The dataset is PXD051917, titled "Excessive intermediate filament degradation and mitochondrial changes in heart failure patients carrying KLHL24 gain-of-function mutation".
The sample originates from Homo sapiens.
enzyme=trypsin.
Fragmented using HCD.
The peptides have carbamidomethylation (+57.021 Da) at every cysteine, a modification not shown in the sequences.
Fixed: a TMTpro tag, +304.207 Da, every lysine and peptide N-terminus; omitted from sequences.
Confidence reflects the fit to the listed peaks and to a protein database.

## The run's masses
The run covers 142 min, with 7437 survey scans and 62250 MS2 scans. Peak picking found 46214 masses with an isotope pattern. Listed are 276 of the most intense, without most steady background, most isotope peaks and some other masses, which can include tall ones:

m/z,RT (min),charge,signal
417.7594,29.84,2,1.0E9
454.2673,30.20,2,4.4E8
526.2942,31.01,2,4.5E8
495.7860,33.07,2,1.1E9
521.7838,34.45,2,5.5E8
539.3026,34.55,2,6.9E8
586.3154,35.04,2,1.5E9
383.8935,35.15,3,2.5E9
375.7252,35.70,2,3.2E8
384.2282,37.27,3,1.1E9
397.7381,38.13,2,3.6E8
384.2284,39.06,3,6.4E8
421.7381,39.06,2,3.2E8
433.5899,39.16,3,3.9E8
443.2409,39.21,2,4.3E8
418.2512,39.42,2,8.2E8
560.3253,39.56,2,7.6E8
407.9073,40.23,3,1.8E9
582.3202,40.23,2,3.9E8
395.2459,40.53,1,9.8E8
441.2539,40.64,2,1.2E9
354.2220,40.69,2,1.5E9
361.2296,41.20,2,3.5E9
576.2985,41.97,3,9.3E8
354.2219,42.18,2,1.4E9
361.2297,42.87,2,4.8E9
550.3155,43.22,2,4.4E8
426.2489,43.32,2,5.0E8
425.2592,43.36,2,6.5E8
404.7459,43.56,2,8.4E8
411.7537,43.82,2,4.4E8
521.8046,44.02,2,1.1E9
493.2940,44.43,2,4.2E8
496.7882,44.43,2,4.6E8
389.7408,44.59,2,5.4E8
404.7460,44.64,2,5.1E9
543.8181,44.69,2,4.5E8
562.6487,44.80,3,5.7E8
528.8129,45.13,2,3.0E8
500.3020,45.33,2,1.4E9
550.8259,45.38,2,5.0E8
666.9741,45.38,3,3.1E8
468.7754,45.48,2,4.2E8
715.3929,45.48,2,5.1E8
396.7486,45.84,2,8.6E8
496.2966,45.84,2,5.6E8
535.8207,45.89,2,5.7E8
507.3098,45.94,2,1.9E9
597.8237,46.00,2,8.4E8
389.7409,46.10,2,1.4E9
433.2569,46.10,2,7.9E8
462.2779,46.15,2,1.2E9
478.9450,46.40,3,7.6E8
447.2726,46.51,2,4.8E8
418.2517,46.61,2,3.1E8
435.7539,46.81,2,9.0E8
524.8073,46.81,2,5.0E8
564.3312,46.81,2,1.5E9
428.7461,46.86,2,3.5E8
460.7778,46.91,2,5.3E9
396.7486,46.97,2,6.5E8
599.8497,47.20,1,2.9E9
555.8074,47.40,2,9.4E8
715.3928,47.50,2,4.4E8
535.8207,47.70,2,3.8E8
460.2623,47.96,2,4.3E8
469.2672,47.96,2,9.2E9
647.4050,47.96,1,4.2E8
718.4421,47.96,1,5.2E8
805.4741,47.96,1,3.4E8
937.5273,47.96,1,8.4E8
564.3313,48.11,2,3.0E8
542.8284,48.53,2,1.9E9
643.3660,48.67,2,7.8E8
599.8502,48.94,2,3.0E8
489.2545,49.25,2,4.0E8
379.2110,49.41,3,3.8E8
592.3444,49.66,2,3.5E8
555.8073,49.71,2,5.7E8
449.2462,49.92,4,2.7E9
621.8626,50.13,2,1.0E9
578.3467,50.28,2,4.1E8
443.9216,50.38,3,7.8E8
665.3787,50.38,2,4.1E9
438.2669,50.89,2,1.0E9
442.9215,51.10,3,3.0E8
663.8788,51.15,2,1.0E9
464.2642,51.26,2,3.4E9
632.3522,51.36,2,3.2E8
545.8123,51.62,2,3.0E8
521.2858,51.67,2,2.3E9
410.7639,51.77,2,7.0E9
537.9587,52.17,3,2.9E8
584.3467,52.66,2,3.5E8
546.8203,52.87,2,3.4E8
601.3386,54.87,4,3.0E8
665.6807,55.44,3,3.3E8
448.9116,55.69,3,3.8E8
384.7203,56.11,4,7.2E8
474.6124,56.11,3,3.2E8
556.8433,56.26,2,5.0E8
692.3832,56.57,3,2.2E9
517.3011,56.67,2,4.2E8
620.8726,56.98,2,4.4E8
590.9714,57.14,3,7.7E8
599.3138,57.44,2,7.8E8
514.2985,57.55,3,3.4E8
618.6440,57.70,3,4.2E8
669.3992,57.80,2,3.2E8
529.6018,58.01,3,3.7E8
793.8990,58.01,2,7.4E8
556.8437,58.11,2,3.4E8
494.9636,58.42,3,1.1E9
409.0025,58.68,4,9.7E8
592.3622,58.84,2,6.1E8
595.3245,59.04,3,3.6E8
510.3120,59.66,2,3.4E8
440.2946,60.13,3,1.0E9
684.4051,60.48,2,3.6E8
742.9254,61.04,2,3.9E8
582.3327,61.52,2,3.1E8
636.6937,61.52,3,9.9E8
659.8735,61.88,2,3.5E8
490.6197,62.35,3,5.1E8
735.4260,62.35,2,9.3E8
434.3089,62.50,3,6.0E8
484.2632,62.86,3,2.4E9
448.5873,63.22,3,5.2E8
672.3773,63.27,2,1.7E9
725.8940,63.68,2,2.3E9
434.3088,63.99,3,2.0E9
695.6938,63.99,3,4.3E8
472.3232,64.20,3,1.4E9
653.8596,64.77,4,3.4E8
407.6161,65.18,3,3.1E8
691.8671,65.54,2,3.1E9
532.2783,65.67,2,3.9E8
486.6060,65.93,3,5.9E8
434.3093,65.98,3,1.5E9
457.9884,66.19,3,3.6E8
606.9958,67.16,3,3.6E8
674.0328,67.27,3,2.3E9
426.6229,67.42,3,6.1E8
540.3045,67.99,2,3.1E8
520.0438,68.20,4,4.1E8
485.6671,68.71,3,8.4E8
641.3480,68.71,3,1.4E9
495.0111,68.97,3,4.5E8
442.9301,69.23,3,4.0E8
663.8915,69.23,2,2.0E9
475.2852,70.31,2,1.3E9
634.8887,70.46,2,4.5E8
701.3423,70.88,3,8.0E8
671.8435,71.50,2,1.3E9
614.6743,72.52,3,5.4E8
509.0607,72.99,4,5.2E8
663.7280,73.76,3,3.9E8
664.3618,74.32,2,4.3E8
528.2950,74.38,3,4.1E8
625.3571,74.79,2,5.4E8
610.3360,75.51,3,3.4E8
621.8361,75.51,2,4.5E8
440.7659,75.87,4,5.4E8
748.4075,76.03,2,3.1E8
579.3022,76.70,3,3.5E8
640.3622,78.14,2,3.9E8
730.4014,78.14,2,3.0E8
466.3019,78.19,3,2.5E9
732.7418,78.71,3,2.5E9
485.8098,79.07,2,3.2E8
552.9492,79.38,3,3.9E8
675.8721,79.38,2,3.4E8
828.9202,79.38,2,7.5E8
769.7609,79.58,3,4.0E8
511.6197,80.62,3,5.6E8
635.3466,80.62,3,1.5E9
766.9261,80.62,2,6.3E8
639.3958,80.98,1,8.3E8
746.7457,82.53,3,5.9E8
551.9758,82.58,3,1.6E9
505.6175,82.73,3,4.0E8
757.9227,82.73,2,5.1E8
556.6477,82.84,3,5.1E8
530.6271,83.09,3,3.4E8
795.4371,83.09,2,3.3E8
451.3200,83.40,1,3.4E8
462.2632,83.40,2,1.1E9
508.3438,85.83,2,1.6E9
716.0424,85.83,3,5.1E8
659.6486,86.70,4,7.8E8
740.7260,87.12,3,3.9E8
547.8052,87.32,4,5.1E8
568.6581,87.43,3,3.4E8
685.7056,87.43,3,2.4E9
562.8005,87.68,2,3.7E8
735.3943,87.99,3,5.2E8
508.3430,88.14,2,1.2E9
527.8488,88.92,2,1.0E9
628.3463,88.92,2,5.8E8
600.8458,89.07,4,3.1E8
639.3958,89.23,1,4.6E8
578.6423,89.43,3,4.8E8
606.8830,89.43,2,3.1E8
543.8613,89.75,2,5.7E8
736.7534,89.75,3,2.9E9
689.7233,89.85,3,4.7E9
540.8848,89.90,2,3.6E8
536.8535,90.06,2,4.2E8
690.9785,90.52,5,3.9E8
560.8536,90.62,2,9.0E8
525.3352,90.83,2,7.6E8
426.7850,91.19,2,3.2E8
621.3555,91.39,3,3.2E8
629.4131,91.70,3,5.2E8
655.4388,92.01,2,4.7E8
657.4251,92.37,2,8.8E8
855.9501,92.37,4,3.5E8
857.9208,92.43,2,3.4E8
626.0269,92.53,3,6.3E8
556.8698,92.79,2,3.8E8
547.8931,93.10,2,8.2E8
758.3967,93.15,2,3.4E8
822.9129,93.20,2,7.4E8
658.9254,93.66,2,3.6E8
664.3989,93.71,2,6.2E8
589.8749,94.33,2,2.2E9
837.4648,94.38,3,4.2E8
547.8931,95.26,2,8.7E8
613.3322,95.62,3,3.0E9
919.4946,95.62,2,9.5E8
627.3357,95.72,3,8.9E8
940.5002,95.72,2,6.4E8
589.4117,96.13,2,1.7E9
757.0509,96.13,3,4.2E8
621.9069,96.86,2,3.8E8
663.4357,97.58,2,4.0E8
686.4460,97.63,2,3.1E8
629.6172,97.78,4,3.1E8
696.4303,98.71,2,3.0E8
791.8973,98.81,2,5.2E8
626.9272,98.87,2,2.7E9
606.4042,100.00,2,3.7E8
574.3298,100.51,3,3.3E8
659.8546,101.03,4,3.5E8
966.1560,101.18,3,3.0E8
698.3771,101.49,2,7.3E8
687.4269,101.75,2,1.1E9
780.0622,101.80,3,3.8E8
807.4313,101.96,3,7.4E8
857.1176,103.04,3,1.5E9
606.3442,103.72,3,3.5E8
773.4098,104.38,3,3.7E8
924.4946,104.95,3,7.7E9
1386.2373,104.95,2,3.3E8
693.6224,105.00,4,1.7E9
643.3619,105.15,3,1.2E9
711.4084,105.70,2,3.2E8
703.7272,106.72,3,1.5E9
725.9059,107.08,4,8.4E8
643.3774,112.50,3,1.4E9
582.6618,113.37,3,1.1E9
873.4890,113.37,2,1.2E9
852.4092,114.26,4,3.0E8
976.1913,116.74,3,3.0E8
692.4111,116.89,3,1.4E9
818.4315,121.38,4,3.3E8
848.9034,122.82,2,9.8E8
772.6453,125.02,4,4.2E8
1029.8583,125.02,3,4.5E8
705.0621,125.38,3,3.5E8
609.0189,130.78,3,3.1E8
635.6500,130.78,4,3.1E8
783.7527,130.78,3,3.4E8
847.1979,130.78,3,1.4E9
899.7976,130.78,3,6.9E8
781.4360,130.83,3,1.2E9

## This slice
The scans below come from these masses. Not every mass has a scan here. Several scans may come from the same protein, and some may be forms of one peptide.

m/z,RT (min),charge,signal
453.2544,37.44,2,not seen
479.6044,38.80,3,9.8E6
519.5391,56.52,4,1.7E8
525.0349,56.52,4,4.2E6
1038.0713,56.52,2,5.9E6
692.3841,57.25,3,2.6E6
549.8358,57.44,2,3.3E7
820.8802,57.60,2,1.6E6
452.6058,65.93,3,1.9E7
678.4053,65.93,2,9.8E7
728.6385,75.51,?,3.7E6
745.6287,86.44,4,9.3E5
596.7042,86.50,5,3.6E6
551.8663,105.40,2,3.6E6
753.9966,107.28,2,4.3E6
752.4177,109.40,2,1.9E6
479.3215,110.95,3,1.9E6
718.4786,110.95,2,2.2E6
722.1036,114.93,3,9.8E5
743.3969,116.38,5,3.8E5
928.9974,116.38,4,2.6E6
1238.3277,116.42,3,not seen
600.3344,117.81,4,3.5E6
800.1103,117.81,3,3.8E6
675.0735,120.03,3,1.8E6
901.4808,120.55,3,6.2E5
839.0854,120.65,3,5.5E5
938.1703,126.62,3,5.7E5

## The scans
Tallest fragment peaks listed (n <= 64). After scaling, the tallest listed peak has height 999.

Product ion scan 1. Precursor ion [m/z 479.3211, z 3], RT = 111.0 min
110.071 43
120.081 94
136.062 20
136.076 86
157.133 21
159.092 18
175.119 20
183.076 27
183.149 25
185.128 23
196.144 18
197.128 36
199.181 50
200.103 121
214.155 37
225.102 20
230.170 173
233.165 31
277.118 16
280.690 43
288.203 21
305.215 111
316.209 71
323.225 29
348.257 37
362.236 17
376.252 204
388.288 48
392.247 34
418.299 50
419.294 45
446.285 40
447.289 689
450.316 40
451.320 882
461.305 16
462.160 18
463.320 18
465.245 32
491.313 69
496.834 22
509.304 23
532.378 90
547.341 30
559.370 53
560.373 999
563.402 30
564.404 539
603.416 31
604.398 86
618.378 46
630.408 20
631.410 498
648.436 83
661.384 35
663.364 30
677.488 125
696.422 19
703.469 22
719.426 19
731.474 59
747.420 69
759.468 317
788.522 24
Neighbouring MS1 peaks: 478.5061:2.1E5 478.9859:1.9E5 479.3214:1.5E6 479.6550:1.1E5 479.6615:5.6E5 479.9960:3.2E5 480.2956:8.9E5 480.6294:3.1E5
Peaks accounted for: y1 = 451.32, y2 = 564.40, y3 = 677.49, b1 = 376.25, b2 = 447.29, b3 = 560.37, b4 = 631.41, b5 = 759.47, y4-NH3 = 788.52, a1 = 348.26, a2 = 419.29, a3 = 532.38, a4 = 603.42, a5 = 731.47, internal AL-CO = 157.13, internal AL = 185.13, internal AQ = 200.10, whole tag = 305.22
Peptide: AALAQLLK [0.99]

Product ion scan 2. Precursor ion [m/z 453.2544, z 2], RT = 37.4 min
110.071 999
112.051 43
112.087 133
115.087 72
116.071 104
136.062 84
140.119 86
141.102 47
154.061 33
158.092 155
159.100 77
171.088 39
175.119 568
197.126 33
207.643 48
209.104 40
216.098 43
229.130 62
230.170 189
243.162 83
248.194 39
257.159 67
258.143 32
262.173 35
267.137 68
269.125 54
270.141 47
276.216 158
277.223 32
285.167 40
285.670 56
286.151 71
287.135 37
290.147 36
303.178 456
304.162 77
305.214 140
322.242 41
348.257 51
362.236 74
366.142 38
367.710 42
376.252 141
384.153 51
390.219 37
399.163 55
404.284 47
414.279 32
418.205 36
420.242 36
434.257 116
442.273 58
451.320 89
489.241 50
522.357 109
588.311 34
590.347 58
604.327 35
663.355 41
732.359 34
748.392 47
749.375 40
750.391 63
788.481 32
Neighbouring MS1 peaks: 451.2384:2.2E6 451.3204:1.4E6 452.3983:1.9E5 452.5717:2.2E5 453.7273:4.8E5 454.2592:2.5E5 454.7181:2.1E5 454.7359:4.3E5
Peaks accounted for: no ion series assigned
Peptide: none found

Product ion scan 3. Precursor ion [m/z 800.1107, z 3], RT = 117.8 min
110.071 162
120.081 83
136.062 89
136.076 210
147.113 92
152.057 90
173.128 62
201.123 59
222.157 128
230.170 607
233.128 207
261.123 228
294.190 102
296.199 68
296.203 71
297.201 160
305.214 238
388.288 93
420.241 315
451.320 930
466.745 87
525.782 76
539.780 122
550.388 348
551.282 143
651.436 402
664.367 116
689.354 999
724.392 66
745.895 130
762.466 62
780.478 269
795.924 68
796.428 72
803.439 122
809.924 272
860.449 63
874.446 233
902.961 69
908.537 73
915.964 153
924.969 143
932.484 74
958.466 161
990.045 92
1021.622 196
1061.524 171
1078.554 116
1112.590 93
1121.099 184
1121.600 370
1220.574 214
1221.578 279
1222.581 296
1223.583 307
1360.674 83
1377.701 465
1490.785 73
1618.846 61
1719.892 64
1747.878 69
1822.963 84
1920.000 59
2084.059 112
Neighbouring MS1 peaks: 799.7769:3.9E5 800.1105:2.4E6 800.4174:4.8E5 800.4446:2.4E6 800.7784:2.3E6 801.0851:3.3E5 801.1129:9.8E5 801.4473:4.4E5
Peaks accounted for: y1 = 451.32, y2 = 550.39, y3 = 651.44, y4 = 780.48, y5 = 908.54, y6 = 1021.62, y14++ = 990.05, b1 = 420.24, b2 = 551.28, b3 = 664.37, b6 = 1078.55, b6++ = 539.78, b9 = 1377.70, b9++ = 689.35, b10 = 1490.79, b10++ = 745.90, b11 = 1618.85, b11++ = 809.92, b12 = 1747.88, b12++ = 874.45, b13++ = 924.97, y4-H2O = 762.47, b4-NH3 = 803.44, b5-NH3 = 932.48, b5-NH3++ = 466.75, b6-NH3 = 1061.52, b9-NH3 = 1360.67, b13-H2O++ = 915.96, a12 = 1719.89, internal TV-CO = 173.13, internal TV = 201.12, whole tag = 305.21
Peptide: DMLREELADLQETVK [0.99]

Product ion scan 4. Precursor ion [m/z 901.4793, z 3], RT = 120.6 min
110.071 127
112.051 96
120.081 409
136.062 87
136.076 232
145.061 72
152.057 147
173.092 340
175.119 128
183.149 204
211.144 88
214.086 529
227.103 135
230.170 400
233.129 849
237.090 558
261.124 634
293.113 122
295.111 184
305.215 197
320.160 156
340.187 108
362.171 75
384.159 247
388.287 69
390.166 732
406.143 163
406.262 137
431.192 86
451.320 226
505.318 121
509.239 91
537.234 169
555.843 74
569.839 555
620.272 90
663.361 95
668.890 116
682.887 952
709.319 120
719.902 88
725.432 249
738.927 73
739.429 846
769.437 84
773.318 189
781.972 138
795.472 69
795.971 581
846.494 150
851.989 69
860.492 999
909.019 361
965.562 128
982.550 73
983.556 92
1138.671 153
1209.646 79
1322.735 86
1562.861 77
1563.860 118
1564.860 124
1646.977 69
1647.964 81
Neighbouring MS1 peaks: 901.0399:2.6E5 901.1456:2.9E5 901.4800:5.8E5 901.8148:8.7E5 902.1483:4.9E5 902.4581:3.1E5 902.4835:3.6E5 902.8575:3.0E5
Peaks accounted for: y2 = 237.09, y3 = 384.16, y6 = 773.32, b1 = 406.26, b4++ = 505.32, b5 = 1138.67, b5++ = 569.84, b7++ = 682.89, b8++ = 739.43, b9++ = 795.97, b10++ = 860.49, b11++ = 909.02, b12++ = 965.56, y2-CH4SO = 173.09, y3-CH4SO = 320.16, y6-CH4SO = 709.32, internal PI-CO = 183.15, internal PI = 211.14, internal EP = 227.10, internal PY-CO = 233.13, internal PY = 261.12, internal YE = 293.11, internal FM[Oxidation] = 295.11, internal PEL = 340.19, internal PYE = 390.17, internal PYEF = 537.23, immonium F = 120.08, immonium Y = 136.08, whole tag = 305.22
Peptide: TNGKEPELLEPIPYEFM[Oxidation]A [0.99]

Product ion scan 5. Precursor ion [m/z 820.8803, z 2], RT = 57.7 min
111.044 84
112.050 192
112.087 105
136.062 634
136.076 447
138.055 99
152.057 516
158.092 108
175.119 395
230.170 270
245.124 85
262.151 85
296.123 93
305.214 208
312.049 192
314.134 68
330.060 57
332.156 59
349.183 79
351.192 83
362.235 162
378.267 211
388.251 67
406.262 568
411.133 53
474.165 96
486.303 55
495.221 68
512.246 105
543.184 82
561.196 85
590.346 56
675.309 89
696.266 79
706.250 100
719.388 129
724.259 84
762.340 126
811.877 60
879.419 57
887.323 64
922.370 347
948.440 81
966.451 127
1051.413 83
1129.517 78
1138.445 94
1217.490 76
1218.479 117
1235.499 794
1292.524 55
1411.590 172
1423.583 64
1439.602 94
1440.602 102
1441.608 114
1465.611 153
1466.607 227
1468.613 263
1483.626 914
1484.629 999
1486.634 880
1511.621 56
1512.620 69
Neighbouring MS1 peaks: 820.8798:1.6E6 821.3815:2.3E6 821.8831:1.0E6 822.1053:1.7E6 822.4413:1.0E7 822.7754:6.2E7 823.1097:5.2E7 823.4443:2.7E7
Peaks accounted for: y1 = 175.12, y2 = 262.15, y3 = 349.18, y4 = 512.25, y5 = 675.31, y6 = 762.34, y7 = 922.37, y8 = 1051.41, y9 = 1138.45, y10 = 1235.50, b1 = 406.26, b3 = 590.35, b4 = 719.39, b5 = 879.42, b6 = 966.45, b7 = 1129.52, y1-NH3 = 158.09, y2-NH3 = 245.12, y3-NH3 = 332.16, y4-NH3 = 495.22, y10-H2O = 1217.49, y10-NH3 = 1218.48, b6-H2O = 948.44, a1 = 378.27, precursor-H2O++ = 811.88, internal PSE-H2O = 296.12, internal PSE = 314.13, internal CSY = 411.13, internal PSEC = 474.17, internal PSECS = 561.20, internal PSECSY = 724.26, immonium R-NH3 = 112.09, immonium Y = 136.08, whole tag = 305.21
Peptide: TPSECSYYSSR [0.99]

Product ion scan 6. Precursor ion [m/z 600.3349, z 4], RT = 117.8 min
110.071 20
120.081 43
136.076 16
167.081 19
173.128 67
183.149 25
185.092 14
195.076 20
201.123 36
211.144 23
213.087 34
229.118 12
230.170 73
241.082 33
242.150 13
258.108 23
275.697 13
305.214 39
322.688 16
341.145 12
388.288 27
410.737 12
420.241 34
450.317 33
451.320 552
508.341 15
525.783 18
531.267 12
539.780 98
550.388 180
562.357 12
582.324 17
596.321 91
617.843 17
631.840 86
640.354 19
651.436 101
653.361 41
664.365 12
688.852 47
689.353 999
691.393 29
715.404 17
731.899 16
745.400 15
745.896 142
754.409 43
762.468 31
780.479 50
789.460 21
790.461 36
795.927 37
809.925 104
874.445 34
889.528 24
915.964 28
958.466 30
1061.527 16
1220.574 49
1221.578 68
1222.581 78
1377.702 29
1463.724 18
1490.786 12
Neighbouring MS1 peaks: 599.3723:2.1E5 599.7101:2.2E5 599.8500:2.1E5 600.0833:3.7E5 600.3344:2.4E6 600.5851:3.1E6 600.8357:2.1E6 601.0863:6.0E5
Same neutral mass as scan 3, in a different charge state and at about the same time. Shared peaks include scan 3's b10, b10++, b11++, b12++, y1, y2, y3 and y4.
Peaks accounted for: y1 = 451.32, y2 = 550.39, y2++ = 275.70, y3 = 651.44, y4 = 780.48, b1 = 420.24, b3 = 664.37, b4++ = 410.74, b6++ = 539.78, b7++ = 596.32, b8++ = 631.84, b9 = 1377.70, b9++ = 689.35, b10 = 1490.79, b10++ = 745.90, b11++ = 809.93, b12++ = 874.45, y4-H2O = 762.47, b6-NH3 = 1061.53, b6-NH3++ = 531.27, b13-H2O++ = 915.96, internal TV-CO = 173.13, internal TV = 201.12, internal DL = 229.12, internal LQ = 242.15, internal QE = 258.11, whole tag = 305.21
Peptide: DMLREELADLQETVK [0.99]

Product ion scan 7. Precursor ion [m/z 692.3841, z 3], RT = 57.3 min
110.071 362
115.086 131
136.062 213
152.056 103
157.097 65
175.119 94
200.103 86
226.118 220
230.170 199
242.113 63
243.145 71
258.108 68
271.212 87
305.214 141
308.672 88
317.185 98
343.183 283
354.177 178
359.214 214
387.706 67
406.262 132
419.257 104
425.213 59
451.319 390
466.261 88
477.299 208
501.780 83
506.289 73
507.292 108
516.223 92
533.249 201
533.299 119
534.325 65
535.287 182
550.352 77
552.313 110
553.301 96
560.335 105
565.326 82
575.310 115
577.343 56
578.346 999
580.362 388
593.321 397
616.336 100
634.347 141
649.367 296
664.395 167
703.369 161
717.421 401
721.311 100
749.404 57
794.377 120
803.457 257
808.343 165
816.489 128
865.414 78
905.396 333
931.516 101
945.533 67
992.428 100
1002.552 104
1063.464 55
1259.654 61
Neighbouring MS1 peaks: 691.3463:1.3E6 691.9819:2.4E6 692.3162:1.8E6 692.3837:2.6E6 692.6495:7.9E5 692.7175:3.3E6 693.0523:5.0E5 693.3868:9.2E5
Peaks accounted for: y1 = 451.32, y2 = 580.36, y3 = 717.42, y3++ = 359.21, y4 = 816.49, y5 = 945.53, y10++ = 749.40, b1 = 406.26, b2 = 477.30, b3 = 578.35, b5 = 803.46, b6 = 931.52, b7 = 1002.55, b9 = 1259.65, b3-H2O = 560.34, a3 = 550.35, internal PQQ = 354.18, internal PQQA = 425.21, immonium H = 110.07, whole tag = 305.21
Peptide: TATPQQAQEVHEK [0.99]

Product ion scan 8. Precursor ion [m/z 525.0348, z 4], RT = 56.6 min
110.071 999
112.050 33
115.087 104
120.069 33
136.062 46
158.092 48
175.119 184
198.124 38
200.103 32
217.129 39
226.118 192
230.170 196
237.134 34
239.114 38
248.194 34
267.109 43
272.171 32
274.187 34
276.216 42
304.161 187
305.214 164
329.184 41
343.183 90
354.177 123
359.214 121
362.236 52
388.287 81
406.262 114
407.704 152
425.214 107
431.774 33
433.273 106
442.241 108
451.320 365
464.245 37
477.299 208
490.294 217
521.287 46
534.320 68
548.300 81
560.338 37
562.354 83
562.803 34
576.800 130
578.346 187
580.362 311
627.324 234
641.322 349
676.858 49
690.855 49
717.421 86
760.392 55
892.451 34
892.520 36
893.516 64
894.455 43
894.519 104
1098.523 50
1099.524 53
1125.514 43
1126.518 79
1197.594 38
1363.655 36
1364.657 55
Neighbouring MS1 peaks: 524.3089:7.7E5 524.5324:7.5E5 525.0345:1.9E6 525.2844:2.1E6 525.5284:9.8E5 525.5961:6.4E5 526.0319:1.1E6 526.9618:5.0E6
Compared with scan 7, this peptide measures about 21.98 Da heavier. Shared peaks include that scan's b1, b2, b3, y1, y2, y3 and y3++. Shifted by that mass, divided by the ion's charge: scan 7's y10++ to 760.39.
Peaks accounted for: y1 = 451.32, y2 = 580.36, y3 = 717.42, y3++ = 359.21, y10++ = 760.39, b1 = 406.26, b2 = 477.30, b3 = 578.35, y2-H2O = 562.35, b3-H2O = 560.34, internal PQQ = 354.18, internal PQQA = 425.21, immonium H = 110.07, whole tag = 305.21
Peptide: TATPQQAQEVHEK and a sodium ion in place of a proton (+21.982 Da), position not fixed by the fragments [0.90]

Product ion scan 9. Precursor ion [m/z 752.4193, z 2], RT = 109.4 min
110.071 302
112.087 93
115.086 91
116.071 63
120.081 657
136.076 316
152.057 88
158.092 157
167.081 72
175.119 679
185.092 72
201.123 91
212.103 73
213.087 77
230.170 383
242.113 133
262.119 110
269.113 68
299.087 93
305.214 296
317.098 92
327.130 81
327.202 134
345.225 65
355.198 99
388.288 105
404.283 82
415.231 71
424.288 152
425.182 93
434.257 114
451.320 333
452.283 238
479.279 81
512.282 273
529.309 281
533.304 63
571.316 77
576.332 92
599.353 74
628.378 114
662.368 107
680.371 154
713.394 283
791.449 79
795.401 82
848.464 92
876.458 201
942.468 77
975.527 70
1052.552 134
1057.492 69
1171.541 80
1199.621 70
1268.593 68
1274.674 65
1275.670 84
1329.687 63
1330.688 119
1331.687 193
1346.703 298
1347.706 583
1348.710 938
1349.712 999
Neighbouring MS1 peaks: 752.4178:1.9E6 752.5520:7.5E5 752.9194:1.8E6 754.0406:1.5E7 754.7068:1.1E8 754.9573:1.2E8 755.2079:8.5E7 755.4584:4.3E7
Peaks accounted for: y1 = 175.12, y3 = 345.23, y5 = 529.31, y6 = 628.38, y9 = 1052.55, b1 = 452.28, b2 = 599.35, b3 = 713.39, b4 = 876.46, b5 = 975.53, y1-NH3 = 158.09, y4-NH3 = 415.23, y5-NH3 = 512.28, a1 = 424.29, a4 = 848.46, internal PSG = 242.11, internal PSGI = 355.20, internal FNY = 425.18, immonium R-NH3 = 112.09, immonium F = 120.08, immonium Y = 136.08, whole tag = 305.21
Peptide: FFNYVPSGIR [0.99]

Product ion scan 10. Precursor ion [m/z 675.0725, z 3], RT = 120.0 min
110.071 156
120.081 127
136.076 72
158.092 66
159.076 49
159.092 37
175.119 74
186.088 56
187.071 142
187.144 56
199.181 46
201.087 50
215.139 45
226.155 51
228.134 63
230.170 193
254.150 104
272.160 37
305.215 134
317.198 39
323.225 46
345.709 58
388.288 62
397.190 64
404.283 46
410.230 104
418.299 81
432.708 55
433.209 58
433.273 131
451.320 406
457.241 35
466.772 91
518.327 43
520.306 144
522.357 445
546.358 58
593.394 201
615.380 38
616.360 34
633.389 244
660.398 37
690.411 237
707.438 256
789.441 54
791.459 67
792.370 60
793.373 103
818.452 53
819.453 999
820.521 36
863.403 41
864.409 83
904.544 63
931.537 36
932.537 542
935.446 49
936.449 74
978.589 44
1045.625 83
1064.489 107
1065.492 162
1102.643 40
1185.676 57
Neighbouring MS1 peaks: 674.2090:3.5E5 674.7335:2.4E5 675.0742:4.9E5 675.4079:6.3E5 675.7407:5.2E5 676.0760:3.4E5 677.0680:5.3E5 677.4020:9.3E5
Peaks accounted for: y1 = 451.32, y2 = 522.36, y3 = 593.39, y4 = 707.44, y5 = 820.52, y7 = 978.59, b1 = 433.27, b2 = 520.31, b3 = 633.39, b4 = 690.41, b5 = 819.45, b6 = 932.54, b7 = 1045.63, b8 = 1102.64, y4-NH3++ = 345.71, y6-NH3 = 904.54, b3-H2O = 615.38, b3-NH3 = 616.36, b9-H2O = 1185.68, a5 = 791.46, internal NA-CO = 158.09, internal GT = 159.08, internal NA = 186.09, internal GE = 187.07, internal TL-CO = 187.14, internal TL = 215.14, internal LN = 228.13, internal IGT-H2O = 254.15, internal IGT = 272.16, whole tag = 305.22
Peptide: QSLGELIGTLNAAK [0.99]

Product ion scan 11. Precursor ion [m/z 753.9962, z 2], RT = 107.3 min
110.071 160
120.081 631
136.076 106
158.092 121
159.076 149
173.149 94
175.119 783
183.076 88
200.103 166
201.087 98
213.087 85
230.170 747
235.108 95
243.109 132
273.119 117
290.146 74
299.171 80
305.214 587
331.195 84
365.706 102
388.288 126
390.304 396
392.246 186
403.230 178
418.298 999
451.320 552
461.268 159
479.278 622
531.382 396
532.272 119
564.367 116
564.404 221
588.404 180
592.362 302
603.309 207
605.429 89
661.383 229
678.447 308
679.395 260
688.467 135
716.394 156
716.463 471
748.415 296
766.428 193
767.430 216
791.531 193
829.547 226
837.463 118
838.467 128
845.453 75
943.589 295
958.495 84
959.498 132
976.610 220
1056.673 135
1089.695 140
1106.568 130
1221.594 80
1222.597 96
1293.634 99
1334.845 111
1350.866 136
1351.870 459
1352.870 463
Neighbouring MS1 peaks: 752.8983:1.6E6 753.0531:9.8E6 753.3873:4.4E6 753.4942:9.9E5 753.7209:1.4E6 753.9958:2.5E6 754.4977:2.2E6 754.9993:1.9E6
Peaks accounted for: y1 = 451.32, y2 = 564.40, y3 = 678.45, y4 = 791.53, y6 = 976.61, y7 = 1089.70, b1 = 418.30, b2 = 531.38, b3 = 588.40, b4 = 716.46, b5 = 829.55, b6 = 943.59, b7 = 1056.67, a1 = 390.30, a4 = 688.47, internal IGQ = 299.17, whole tag = 305.21
Peptide: LIGQLNLK [0.99]
Probably mixed in: SSLSSAQADFNQLAELDR (3+, m/z 752.72): y1 = 175.12, y2 = 290.15, y3 = 403.23, b2 = 479.28, y4 = 532.27, b3 = 592.36, y5 = 603.31, b4 = 679.40, y6 = 716.39, b5 = 766.43, b6 = 837.46, y8 = 958.50

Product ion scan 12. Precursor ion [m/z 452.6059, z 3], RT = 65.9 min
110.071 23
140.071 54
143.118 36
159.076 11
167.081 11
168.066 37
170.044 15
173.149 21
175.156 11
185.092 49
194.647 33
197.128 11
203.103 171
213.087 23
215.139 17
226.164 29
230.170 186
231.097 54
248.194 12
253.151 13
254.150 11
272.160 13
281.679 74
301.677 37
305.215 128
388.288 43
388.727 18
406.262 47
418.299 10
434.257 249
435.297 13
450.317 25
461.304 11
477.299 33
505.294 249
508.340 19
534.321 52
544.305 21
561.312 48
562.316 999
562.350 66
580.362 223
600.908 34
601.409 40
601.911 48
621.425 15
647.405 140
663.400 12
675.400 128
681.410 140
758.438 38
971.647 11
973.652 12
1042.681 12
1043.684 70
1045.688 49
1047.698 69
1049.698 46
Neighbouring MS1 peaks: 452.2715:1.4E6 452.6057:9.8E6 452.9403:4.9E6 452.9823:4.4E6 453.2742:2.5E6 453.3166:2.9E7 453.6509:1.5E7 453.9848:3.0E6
Peaks accounted for: y1++ = 226.16, y2 = 580.36, y3 = 681.41, b1 = 434.26, b2 = 505.29, b3 = 562.32, b4 = 675.40, y2-H2O = 562.35, y2-H2O++ = 281.68, y3-H2O = 663.40, b3-H2O = 544.31, b5-H2O = 758.44, a1 = 406.26, a2 = 477.30, a3 = 534.32, a4 = 647.41, internal IT-H2O = 197.13, internal TE-CO = 203.10, internal TE-H2O = 213.09, internal IT = 215.14, internal TE = 231.10, internal GIT-H2O = 254.15, internal GIT = 272.16, whole tag = 305.22
Peptide: EAGITEK [0.99]

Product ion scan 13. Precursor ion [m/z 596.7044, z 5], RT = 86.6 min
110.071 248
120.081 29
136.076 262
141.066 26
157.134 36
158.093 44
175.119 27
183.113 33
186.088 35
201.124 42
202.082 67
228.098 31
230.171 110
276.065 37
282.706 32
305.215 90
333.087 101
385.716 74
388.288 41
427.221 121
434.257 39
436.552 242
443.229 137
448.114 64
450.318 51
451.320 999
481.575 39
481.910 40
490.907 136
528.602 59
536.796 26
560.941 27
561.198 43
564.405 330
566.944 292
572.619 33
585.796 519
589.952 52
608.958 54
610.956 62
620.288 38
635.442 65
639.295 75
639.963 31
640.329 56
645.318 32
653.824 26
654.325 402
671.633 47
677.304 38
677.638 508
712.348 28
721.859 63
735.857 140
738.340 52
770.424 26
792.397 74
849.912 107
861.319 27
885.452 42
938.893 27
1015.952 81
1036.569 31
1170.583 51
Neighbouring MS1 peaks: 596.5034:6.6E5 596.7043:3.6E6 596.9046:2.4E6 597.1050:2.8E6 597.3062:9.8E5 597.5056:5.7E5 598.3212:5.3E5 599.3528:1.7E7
Peaks accounted for: y1 = 451.32, y2 = 564.41, y2++ = 282.71, y3 = 635.44, b4 = 770.42, b4++ = 385.72, b5 = 885.45, b5++ = 443.23, b8 = 1170.58, b8++ = 585.80, b9++ = 654.33, b9+++ = 436.55, b10++ = 735.86, b10+++ = 490.91, b11++ = 792.40, b11+++ = 528.60, b12++ = 849.91, b12+++ = 566.94, b13+++ = 620.29, b14+++ = 639.30, b15++ = 1015.95, b15+++ = 677.64, b9-H2O++ = 645.32, internal NA-CO = 158.09, internal LS-H2O = 183.11, internal NA = 186.09, internal LS = 201.12, internal SN = 202.08, internal DC = 276.07, internal DCG = 333.09, internal DCGD = 448.11, immonium H = 110.07, immonium Y = 136.08, whole tag = 305.22
Peptide: RGHDDLGDHYLDCGDLSNALK [0.99]

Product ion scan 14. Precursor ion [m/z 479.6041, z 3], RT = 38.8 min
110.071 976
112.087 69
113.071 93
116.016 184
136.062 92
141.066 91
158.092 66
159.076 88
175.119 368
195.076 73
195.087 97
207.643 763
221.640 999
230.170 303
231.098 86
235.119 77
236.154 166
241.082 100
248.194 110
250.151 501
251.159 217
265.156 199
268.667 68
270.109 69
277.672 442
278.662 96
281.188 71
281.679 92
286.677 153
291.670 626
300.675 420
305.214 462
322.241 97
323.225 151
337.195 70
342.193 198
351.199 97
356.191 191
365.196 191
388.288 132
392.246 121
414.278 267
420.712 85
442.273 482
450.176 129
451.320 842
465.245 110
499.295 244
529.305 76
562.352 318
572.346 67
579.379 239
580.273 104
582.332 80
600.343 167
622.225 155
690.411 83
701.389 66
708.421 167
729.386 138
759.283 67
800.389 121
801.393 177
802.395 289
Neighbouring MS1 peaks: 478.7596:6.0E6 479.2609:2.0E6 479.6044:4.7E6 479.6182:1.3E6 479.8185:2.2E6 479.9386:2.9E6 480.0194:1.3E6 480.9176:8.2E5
Peaks accounted for: y1 = 451.32, y2 = 579.38, y3 = 708.42, b1 = 442.27, b1++ = 221.64, b2 = 499.30, b2++ = 250.15, b3 = 600.34, b3++ = 300.68, b4 = 729.39, b4++ = 365.20, y2-NH3 = 562.35, y2-NH3++ = 281.68, y3-H2O = 690.41, b3-H2O = 582.33, b3-H2O++ = 291.67, b4-H2O++ = 356.19, b5-H2O++ = 420.71, a1 = 414.28, a3 = 572.35, a4 = 701.39, internal GT-H2O = 141.07, internal GT = 159.08, internal TE = 231.10, immonium H = 110.07, whole tag = 305.21
Peptide: HGTEEQK [0.99]

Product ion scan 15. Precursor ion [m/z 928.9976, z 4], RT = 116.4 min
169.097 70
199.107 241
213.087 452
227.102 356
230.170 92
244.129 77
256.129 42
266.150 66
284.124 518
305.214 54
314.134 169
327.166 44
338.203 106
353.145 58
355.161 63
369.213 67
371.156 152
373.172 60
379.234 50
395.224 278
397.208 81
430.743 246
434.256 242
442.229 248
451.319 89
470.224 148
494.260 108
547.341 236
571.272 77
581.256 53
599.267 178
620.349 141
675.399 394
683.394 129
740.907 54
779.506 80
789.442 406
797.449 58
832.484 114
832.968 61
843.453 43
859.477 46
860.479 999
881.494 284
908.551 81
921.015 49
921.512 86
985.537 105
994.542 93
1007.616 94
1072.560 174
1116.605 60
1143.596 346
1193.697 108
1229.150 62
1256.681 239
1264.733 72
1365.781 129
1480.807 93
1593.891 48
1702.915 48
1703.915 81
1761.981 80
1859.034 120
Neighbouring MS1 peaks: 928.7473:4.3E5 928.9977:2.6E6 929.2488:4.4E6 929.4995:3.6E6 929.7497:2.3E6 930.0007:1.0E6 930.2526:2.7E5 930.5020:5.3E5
Peaks accounted for: y1 = 451.32, y4 = 779.51, y5 = 908.55, y6 = 1007.62, y7 = 1193.70, y8 = 1264.73, y9 = 1365.78, y9++ = 683.39, y10 = 1480.81, y10++ = 740.91, y11 = 1593.89, y11++ = 797.45, y12++ = 832.97, y13 = 1761.98, y13++ = 881.49, y14 = 1859.03, y14+++ = 620.35, y15++ = 994.54, y20++ = 1229.15, b1 = 434.26, b2 = 547.34, b3 = 675.40, b4 = 789.44, b5 = 860.48, b7 = 1072.56, b8 = 1143.60, b9 = 1256.68, y14-H2O++ = 921.02, y14-NH3++ = 921.51, y15-H2O++ = 985.54, b5-NH3 = 843.45, a5 = 832.48, internal AP = 169.10, internal PE-CO = 199.11, internal PD = 213.09, internal PE = 227.10, internal SGV = 244.13, internal PPA = 266.15, internal APD = 284.12, internal PES = 314.13, internal APDA = 355.16, internal PESG = 371.16, internal ESGV = 373.17, internal PPAL = 379.23, internal PDAI = 397.21, internal PESGV = 470.22, internal PDAIP = 494.26, internal PESGVE = 599.27, whole tag = 305.21
Peptide: ELQNAPDAIPESGVEPPALDTAWVEATRK [0.99]

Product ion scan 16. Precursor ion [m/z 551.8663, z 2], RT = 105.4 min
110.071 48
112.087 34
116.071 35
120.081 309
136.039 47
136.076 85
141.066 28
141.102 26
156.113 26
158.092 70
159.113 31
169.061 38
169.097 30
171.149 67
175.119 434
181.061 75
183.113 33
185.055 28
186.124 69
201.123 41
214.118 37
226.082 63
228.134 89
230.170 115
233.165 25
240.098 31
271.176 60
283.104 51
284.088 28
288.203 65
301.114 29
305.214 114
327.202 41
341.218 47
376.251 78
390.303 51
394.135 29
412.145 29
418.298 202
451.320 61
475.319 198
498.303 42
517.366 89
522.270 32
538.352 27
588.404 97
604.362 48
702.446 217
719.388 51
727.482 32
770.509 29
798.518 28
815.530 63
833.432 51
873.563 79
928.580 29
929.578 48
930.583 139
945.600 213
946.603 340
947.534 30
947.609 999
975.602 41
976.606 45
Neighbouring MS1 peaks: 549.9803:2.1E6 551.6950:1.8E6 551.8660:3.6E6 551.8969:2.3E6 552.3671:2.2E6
Peaks accounted for: y1 = 175.12, y2 = 288.20, y6 = 727.48, b1 = 376.25, b2 = 475.32, b3 = 588.40, b4 = 702.45, b5 = 815.53, y1-NH3 = 158.09, y2-NH3 = 271.18, y4-NH3 = 498.30, internal VLN = 327.20, internal LNL = 341.22, immonium R-NH3 = 112.09, whole tag = 305.21
Peptide: AVLNLLR [0.85]

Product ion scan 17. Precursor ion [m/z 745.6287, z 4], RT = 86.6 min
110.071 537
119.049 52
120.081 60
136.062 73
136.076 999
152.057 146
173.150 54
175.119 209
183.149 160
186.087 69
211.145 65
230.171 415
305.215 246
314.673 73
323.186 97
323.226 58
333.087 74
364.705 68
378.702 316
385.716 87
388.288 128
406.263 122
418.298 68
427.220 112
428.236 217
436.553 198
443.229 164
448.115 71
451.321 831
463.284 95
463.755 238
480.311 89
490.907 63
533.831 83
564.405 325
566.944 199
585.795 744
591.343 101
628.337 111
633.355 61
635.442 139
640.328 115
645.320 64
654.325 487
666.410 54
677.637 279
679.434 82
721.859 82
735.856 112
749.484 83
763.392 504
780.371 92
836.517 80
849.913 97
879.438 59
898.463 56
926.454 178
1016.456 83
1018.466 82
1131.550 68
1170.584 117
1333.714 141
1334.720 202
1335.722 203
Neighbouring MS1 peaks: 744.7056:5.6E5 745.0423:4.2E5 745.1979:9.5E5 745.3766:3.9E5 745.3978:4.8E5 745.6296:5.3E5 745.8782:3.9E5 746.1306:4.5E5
The same neutral mass as scan 13, in a different charge state and at about the same time. Shared peaks include scan 13's b10++, b10+++, b12++, b12+++, b15+++, y1, y2 and y3.
Peaks accounted for: y1 = 451.32, y2 = 564.41, y3 = 635.44, y4 = 749.48, y5 = 836.52, b4++ = 385.72, b5++ = 443.23, b8 = 1170.58, b8++ = 585.80, b9++ = 654.33, b9+++ = 436.55, b10++ = 735.86, b10+++ = 490.91, b12++ = 849.91, b12+++ = 566.94, b15+++ = 677.64, b9-H2O++ = 645.32, internal NA = 186.09, internal DCG = 333.09, internal DCGD = 448.12, immonium H = 110.07, immonium Y = 136.08, whole tag = 305.22
Peptide: RGHDDLGDHYLDCGDLSNALK [0.99]

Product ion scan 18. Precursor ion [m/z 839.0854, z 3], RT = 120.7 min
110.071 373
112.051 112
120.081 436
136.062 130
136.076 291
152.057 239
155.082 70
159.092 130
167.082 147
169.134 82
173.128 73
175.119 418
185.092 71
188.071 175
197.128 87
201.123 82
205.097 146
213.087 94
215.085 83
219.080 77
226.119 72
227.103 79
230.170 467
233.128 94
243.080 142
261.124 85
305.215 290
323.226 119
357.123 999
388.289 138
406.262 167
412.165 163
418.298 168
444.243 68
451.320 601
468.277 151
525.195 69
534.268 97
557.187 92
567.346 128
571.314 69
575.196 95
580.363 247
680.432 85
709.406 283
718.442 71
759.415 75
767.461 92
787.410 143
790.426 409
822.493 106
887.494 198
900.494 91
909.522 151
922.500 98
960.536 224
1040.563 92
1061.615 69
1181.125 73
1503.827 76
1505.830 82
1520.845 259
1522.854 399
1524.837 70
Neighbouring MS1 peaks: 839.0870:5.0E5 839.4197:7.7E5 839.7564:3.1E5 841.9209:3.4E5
Peaks accounted for: no ion series assigned
Peptide: not identified

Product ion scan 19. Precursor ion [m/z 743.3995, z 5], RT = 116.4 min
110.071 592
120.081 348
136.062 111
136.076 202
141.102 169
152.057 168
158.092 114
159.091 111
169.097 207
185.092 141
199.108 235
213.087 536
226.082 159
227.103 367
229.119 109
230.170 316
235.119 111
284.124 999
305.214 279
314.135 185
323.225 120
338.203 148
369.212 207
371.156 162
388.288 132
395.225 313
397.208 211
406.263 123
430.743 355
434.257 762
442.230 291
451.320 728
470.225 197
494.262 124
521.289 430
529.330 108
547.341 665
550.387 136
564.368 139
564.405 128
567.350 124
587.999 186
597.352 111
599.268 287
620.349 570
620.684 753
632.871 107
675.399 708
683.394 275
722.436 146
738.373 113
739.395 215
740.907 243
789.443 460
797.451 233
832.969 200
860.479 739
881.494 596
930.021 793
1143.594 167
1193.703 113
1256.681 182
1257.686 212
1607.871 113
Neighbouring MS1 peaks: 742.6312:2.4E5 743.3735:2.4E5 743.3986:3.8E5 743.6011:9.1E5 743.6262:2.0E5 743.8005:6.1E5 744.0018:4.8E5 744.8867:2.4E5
Same neutral mass as scan 15, in a different charge state and at about the same time. Recurring here: scan 15's y1, y7, y9++, y10++, y11++, y12++, y13++ and y14+++.
Peaks accounted for: y1 = 451.32, y7 = 1193.70, y7++ = 597.35, y8++ = 632.87, y9++ = 683.39, y10++ = 740.91, y11++ = 797.45, y12++ = 832.97, y13++ = 881.49, y13+++ = 588.00, y14++ = 930.02, y14+++ = 620.35, b1 = 434.26, b2 = 547.34, b3 = 675.40, b4 = 789.44, b5 = 860.48, b8 = 1143.59, b9 = 1256.68, b2-H2O = 529.33, a1 = 406.26, internal AP-CO = 141.10, internal AP = 169.10, internal PD-CO = 185.09, internal PE-CO = 199.11, internal PD = 213.09, internal PE = 227.10, internal VE = 229.12, internal APD = 284.12, internal PES = 314.14, internal PESG = 371.16, internal PDAI = 397.21, internal PESGV = 470.23, internal PDAIP = 494.26, internal PESGVE = 599.27, immonium W = 159.09, whole tag = 305.21, y14+++ isotope = 620.68, b9 isotope = 1257.69
Peptide: ELQNAPDAIPESGVEPPALDTAWVEATRK [0.99]

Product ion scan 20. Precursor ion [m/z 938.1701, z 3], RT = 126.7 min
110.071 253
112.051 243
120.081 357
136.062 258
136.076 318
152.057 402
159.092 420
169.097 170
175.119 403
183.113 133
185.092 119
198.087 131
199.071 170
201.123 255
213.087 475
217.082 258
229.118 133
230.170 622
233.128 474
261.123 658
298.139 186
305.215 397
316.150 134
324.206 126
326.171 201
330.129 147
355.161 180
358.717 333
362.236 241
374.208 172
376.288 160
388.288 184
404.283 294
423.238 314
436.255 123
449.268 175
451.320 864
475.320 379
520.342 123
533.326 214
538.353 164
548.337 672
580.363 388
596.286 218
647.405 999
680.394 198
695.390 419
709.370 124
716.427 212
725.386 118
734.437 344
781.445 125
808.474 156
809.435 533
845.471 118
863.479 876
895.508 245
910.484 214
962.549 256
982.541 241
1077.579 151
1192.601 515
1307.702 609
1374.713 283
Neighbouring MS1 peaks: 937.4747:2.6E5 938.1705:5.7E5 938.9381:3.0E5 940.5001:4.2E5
Peaks accounted for: y1 = 451.32, y2 = 580.36, y3 = 695.39, y4 = 808.47, y5 = 895.51, y6 = 982.54, y9 = 1307.70, b1 = 362.24, b2 = 449.27, b3 = 548.34, b4 = 647.41, b5 = 734.44, b6 = 863.48, b7 = 962.55, b8 = 1077.58, b9 = 1192.60, b5-H2O = 716.43, b6-H2O = 845.47, b11-H2O = 1374.71, a3 = 520.34, internal IS-H2O = 183.11, internal PD-CO = 185.09, internal SE-H2O = 199.07, internal IS = 201.12, internal PD = 213.09, internal SE = 217.08, internal EV = 229.12, internal VSE-H2O = 298.14, internal VSE = 316.15, internal IPD = 326.17, internal VDD = 330.13, whole tag = 305.22
Peptide: GSVVSEVDDISIPDLSSLDEK [0.99]

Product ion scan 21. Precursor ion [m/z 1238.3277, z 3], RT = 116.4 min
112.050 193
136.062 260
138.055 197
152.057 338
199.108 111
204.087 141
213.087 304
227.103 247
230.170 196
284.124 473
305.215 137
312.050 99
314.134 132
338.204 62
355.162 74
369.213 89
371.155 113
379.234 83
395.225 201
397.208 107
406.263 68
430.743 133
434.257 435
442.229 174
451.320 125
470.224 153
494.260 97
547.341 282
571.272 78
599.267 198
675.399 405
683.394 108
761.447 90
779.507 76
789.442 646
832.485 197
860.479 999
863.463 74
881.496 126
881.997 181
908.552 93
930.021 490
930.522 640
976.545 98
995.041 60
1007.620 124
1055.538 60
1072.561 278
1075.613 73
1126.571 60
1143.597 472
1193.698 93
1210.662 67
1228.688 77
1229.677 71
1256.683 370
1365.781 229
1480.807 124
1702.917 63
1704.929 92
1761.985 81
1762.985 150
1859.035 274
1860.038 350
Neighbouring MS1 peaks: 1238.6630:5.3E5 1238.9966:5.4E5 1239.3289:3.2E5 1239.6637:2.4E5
The same neutral mass as scan 15, at another charge and at about the same time. The peaks in common include that scan's y6, y7, y9, y9++, y10, y13, y13++ and y14.
Peaks accounted for: y1 = 451.32, y4 = 779.51, y5 = 908.55, y6 = 1007.62, y7 = 1193.70, y9 = 1365.78, y9++ = 683.39, y10 = 1480.81, y13 = 1761.99, y13++ = 881.50, y14 = 1859.04, y14++ = 930.02, b1 = 434.26, b2 = 547.34, b3 = 675.40, b4 = 789.44, b5 = 860.48, b7 = 1072.56, b8 = 1143.60, b9 = 1256.68, b7-NH3 = 1055.54, b8-NH3 = 1126.57, a1 = 406.26, a4 = 761.45, a5 = 832.49, a9 = 1228.69, internal PE-CO = 199.11, internal PD = 213.09, internal PE = 227.10, internal APD = 284.12, internal PES = 314.13, internal APDA = 355.16, internal PESG = 371.16, internal PPAL = 379.23, internal PDAI = 397.21, internal PESGV = 470.22, internal PDAIP = 494.26, internal PESGVE = 599.27, whole tag = 305.22, y13++ isotope = 882.00, y14++ isotope = 930.52, y13 isotope = 1762.99, y14 isotope = 1860.04
Peptide: ELQNAPDAIPESGVEPPALDTAWVEATRK [0.99]

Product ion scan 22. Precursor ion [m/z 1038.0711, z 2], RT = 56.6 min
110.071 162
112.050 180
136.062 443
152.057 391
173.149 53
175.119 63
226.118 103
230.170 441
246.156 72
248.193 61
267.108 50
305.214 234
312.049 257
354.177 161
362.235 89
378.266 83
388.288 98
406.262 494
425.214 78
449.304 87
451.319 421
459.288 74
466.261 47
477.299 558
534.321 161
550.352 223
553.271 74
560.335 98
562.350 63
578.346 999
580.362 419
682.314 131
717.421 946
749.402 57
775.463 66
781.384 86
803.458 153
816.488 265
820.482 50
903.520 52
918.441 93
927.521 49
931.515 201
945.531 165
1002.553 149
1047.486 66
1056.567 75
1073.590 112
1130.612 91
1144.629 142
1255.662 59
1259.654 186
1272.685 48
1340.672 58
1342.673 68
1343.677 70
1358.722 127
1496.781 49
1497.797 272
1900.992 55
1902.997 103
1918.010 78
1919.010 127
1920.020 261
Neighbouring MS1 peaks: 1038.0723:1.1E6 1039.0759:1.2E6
The same neutral mass as scan 7, at another charge. The peaks in common include that scan's b7, b9, y1, y2, y3, y4, y5 and y10++.
Peaks accounted for: y1 = 451.32, y2 = 580.36, y3 = 717.42, y4 = 816.49, y5 = 945.53, y6 = 1073.59, y7 = 1144.63, y8 = 1272.69, y10 = 1497.80, y10++ = 749.40, b1 = 406.26, b2 = 477.30, b3 = 578.35, b5 = 803.46, b6 = 931.52, b7 = 1002.55, b8 = 1130.61, b9 = 1259.65, b10 = 1358.72, y2-H2O = 562.35, y5-H2O = 927.52, y6-NH3 = 1056.57, y8-NH3 = 1255.66, b2-H2O = 459.29, b3-H2O = 560.34, a1 = 378.27, a2 = 449.30, a3 = 550.35, a5 = 775.46, a6 = 903.52, internal PQ = 226.12, internal HE = 267.11, internal PQQ = 354.18, internal PQQA = 425.21, internal PQQAQ = 553.27, internal PQQAQE = 682.31, immonium H = 110.07, whole tag = 305.21
Peptide: TATPQQAQEVHEK [0.99]

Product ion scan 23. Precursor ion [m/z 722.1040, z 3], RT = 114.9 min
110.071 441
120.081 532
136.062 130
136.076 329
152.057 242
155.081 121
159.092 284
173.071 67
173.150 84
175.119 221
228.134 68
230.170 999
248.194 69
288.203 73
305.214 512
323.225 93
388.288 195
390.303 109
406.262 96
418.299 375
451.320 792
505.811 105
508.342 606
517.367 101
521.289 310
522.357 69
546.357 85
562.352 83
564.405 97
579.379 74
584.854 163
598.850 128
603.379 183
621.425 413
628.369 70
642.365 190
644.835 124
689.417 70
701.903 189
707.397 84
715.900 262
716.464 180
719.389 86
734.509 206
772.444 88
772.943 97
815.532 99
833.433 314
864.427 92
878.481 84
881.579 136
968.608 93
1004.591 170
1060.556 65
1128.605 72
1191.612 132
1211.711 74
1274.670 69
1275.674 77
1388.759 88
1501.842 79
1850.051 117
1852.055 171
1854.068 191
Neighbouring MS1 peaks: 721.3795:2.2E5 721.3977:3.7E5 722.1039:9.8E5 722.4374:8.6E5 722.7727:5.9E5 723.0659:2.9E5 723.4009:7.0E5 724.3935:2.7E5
Peaks accounted for: y1 = 451.32, y2 = 508.34, y3 = 621.43, y4 = 734.51, y5 = 881.58, y6 = 968.61, y8 = 1211.71, b1 = 406.26, b2 = 521.29, b4++ = 505.81, b5++ = 598.85, b6++ = 642.37, b7++ = 715.90, b8++ = 772.44, immonium F = 120.08, immonium W = 159.09, whole tag = 305.21, b8++ isotope = 772.94
Peptide: TDKGWSFLLGK [0.99]

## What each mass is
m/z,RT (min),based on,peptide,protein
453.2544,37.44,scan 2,unknown,-
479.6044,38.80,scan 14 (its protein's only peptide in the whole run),HGTEEQK,ACADSB (rests on one peptide)
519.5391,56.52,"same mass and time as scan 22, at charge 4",TATPQQAQEVHEK,TPI1
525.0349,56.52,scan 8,TATPQQAQEVHEK with a sodium ion in place of a proton (+21.982 Da); the site is not settled,TPI1
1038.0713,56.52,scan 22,TATPQQAQEVHEK,TPI1
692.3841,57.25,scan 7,TATPQQAQEVHEK,TPI1
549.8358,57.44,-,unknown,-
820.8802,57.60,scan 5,TPSECSYYSSR,LRRFIP2
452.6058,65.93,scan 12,EAGITEK,TPI1
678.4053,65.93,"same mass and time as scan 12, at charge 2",EAGITEK,TPI1
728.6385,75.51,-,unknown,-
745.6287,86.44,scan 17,RGHDDLGDHYLDCGDLSNALK,GPS1
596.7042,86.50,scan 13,RGHDDLGDHYLDCGDLSNALK,GPS1
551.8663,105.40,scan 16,AVLNLLR,USP9X
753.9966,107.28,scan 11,LIGQLNLK,USP9X (or a close relative)
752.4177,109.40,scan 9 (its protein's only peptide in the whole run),FFNYVPSGIR,UTP4 (rests on one peptide)
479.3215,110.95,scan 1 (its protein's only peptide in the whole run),AALAQLLK,FLRT2 (rests on one peptide)
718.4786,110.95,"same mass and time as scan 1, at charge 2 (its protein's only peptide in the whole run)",AALAQLLK,FLRT2 (rests on one peptide)
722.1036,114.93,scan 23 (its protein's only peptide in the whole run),TDKGWSFLLGK,LNPEP (rests on one peptide)
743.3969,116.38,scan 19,ELQNAPDAIPESGVEPPALDTAWVEATRK,GPS1
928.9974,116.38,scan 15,ELQNAPDAIPESGVEPPALDTAWVEATRK,GPS1
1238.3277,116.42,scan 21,ELQNAPDAIPESGVEPPALDTAWVEATRK,GPS1
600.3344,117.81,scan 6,DMLREELADLQETVK,LRRFIP2
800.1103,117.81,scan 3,DMLREELADLQETVK,LRRFIP2
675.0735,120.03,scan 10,QSLGELIGTLNAAK,TPI1
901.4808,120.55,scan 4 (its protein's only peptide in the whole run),TNGKEPELLEPIPYEFM[Oxidation]A,RPL21 (rests on one peptide)
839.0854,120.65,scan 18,unknown,-
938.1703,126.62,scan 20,GSVVSEVDDISIPDLSSLDEK,LRRFIP2

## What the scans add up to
- Scans 3, 5, 6 and 20: 3 peptides of Leucine-rich repeat flightless-interacting protein 2 (LRRFIP2, Q9Y608). These scans cover residues 219-229, 275-295 and 505-519 of its 721 residues.
- Scans 7, 8, 10, 12 and 22: 3 peptides of Triosephosphate isomerase (TPI1, P60174). These scans cover residues 20-33, 136-142 and 176-188 of its 249 residues.
- Scans 11 and 16: 2 peptides of Ubiquitin carboxyl-terminal hydrolase 9X (USP9X, Q93008). These scans cover residues 949-956 and 2159-2165 of its 2554 residues. 1 of the peptides could also come from a close relative.
- Scans 13, 15, 17, 19 and 21: 2 peptides of COP9 signalosome complex subunit 1 (GPS1, Q13098). These scans cover residues 108-136 and 163-183 of its 491 residues.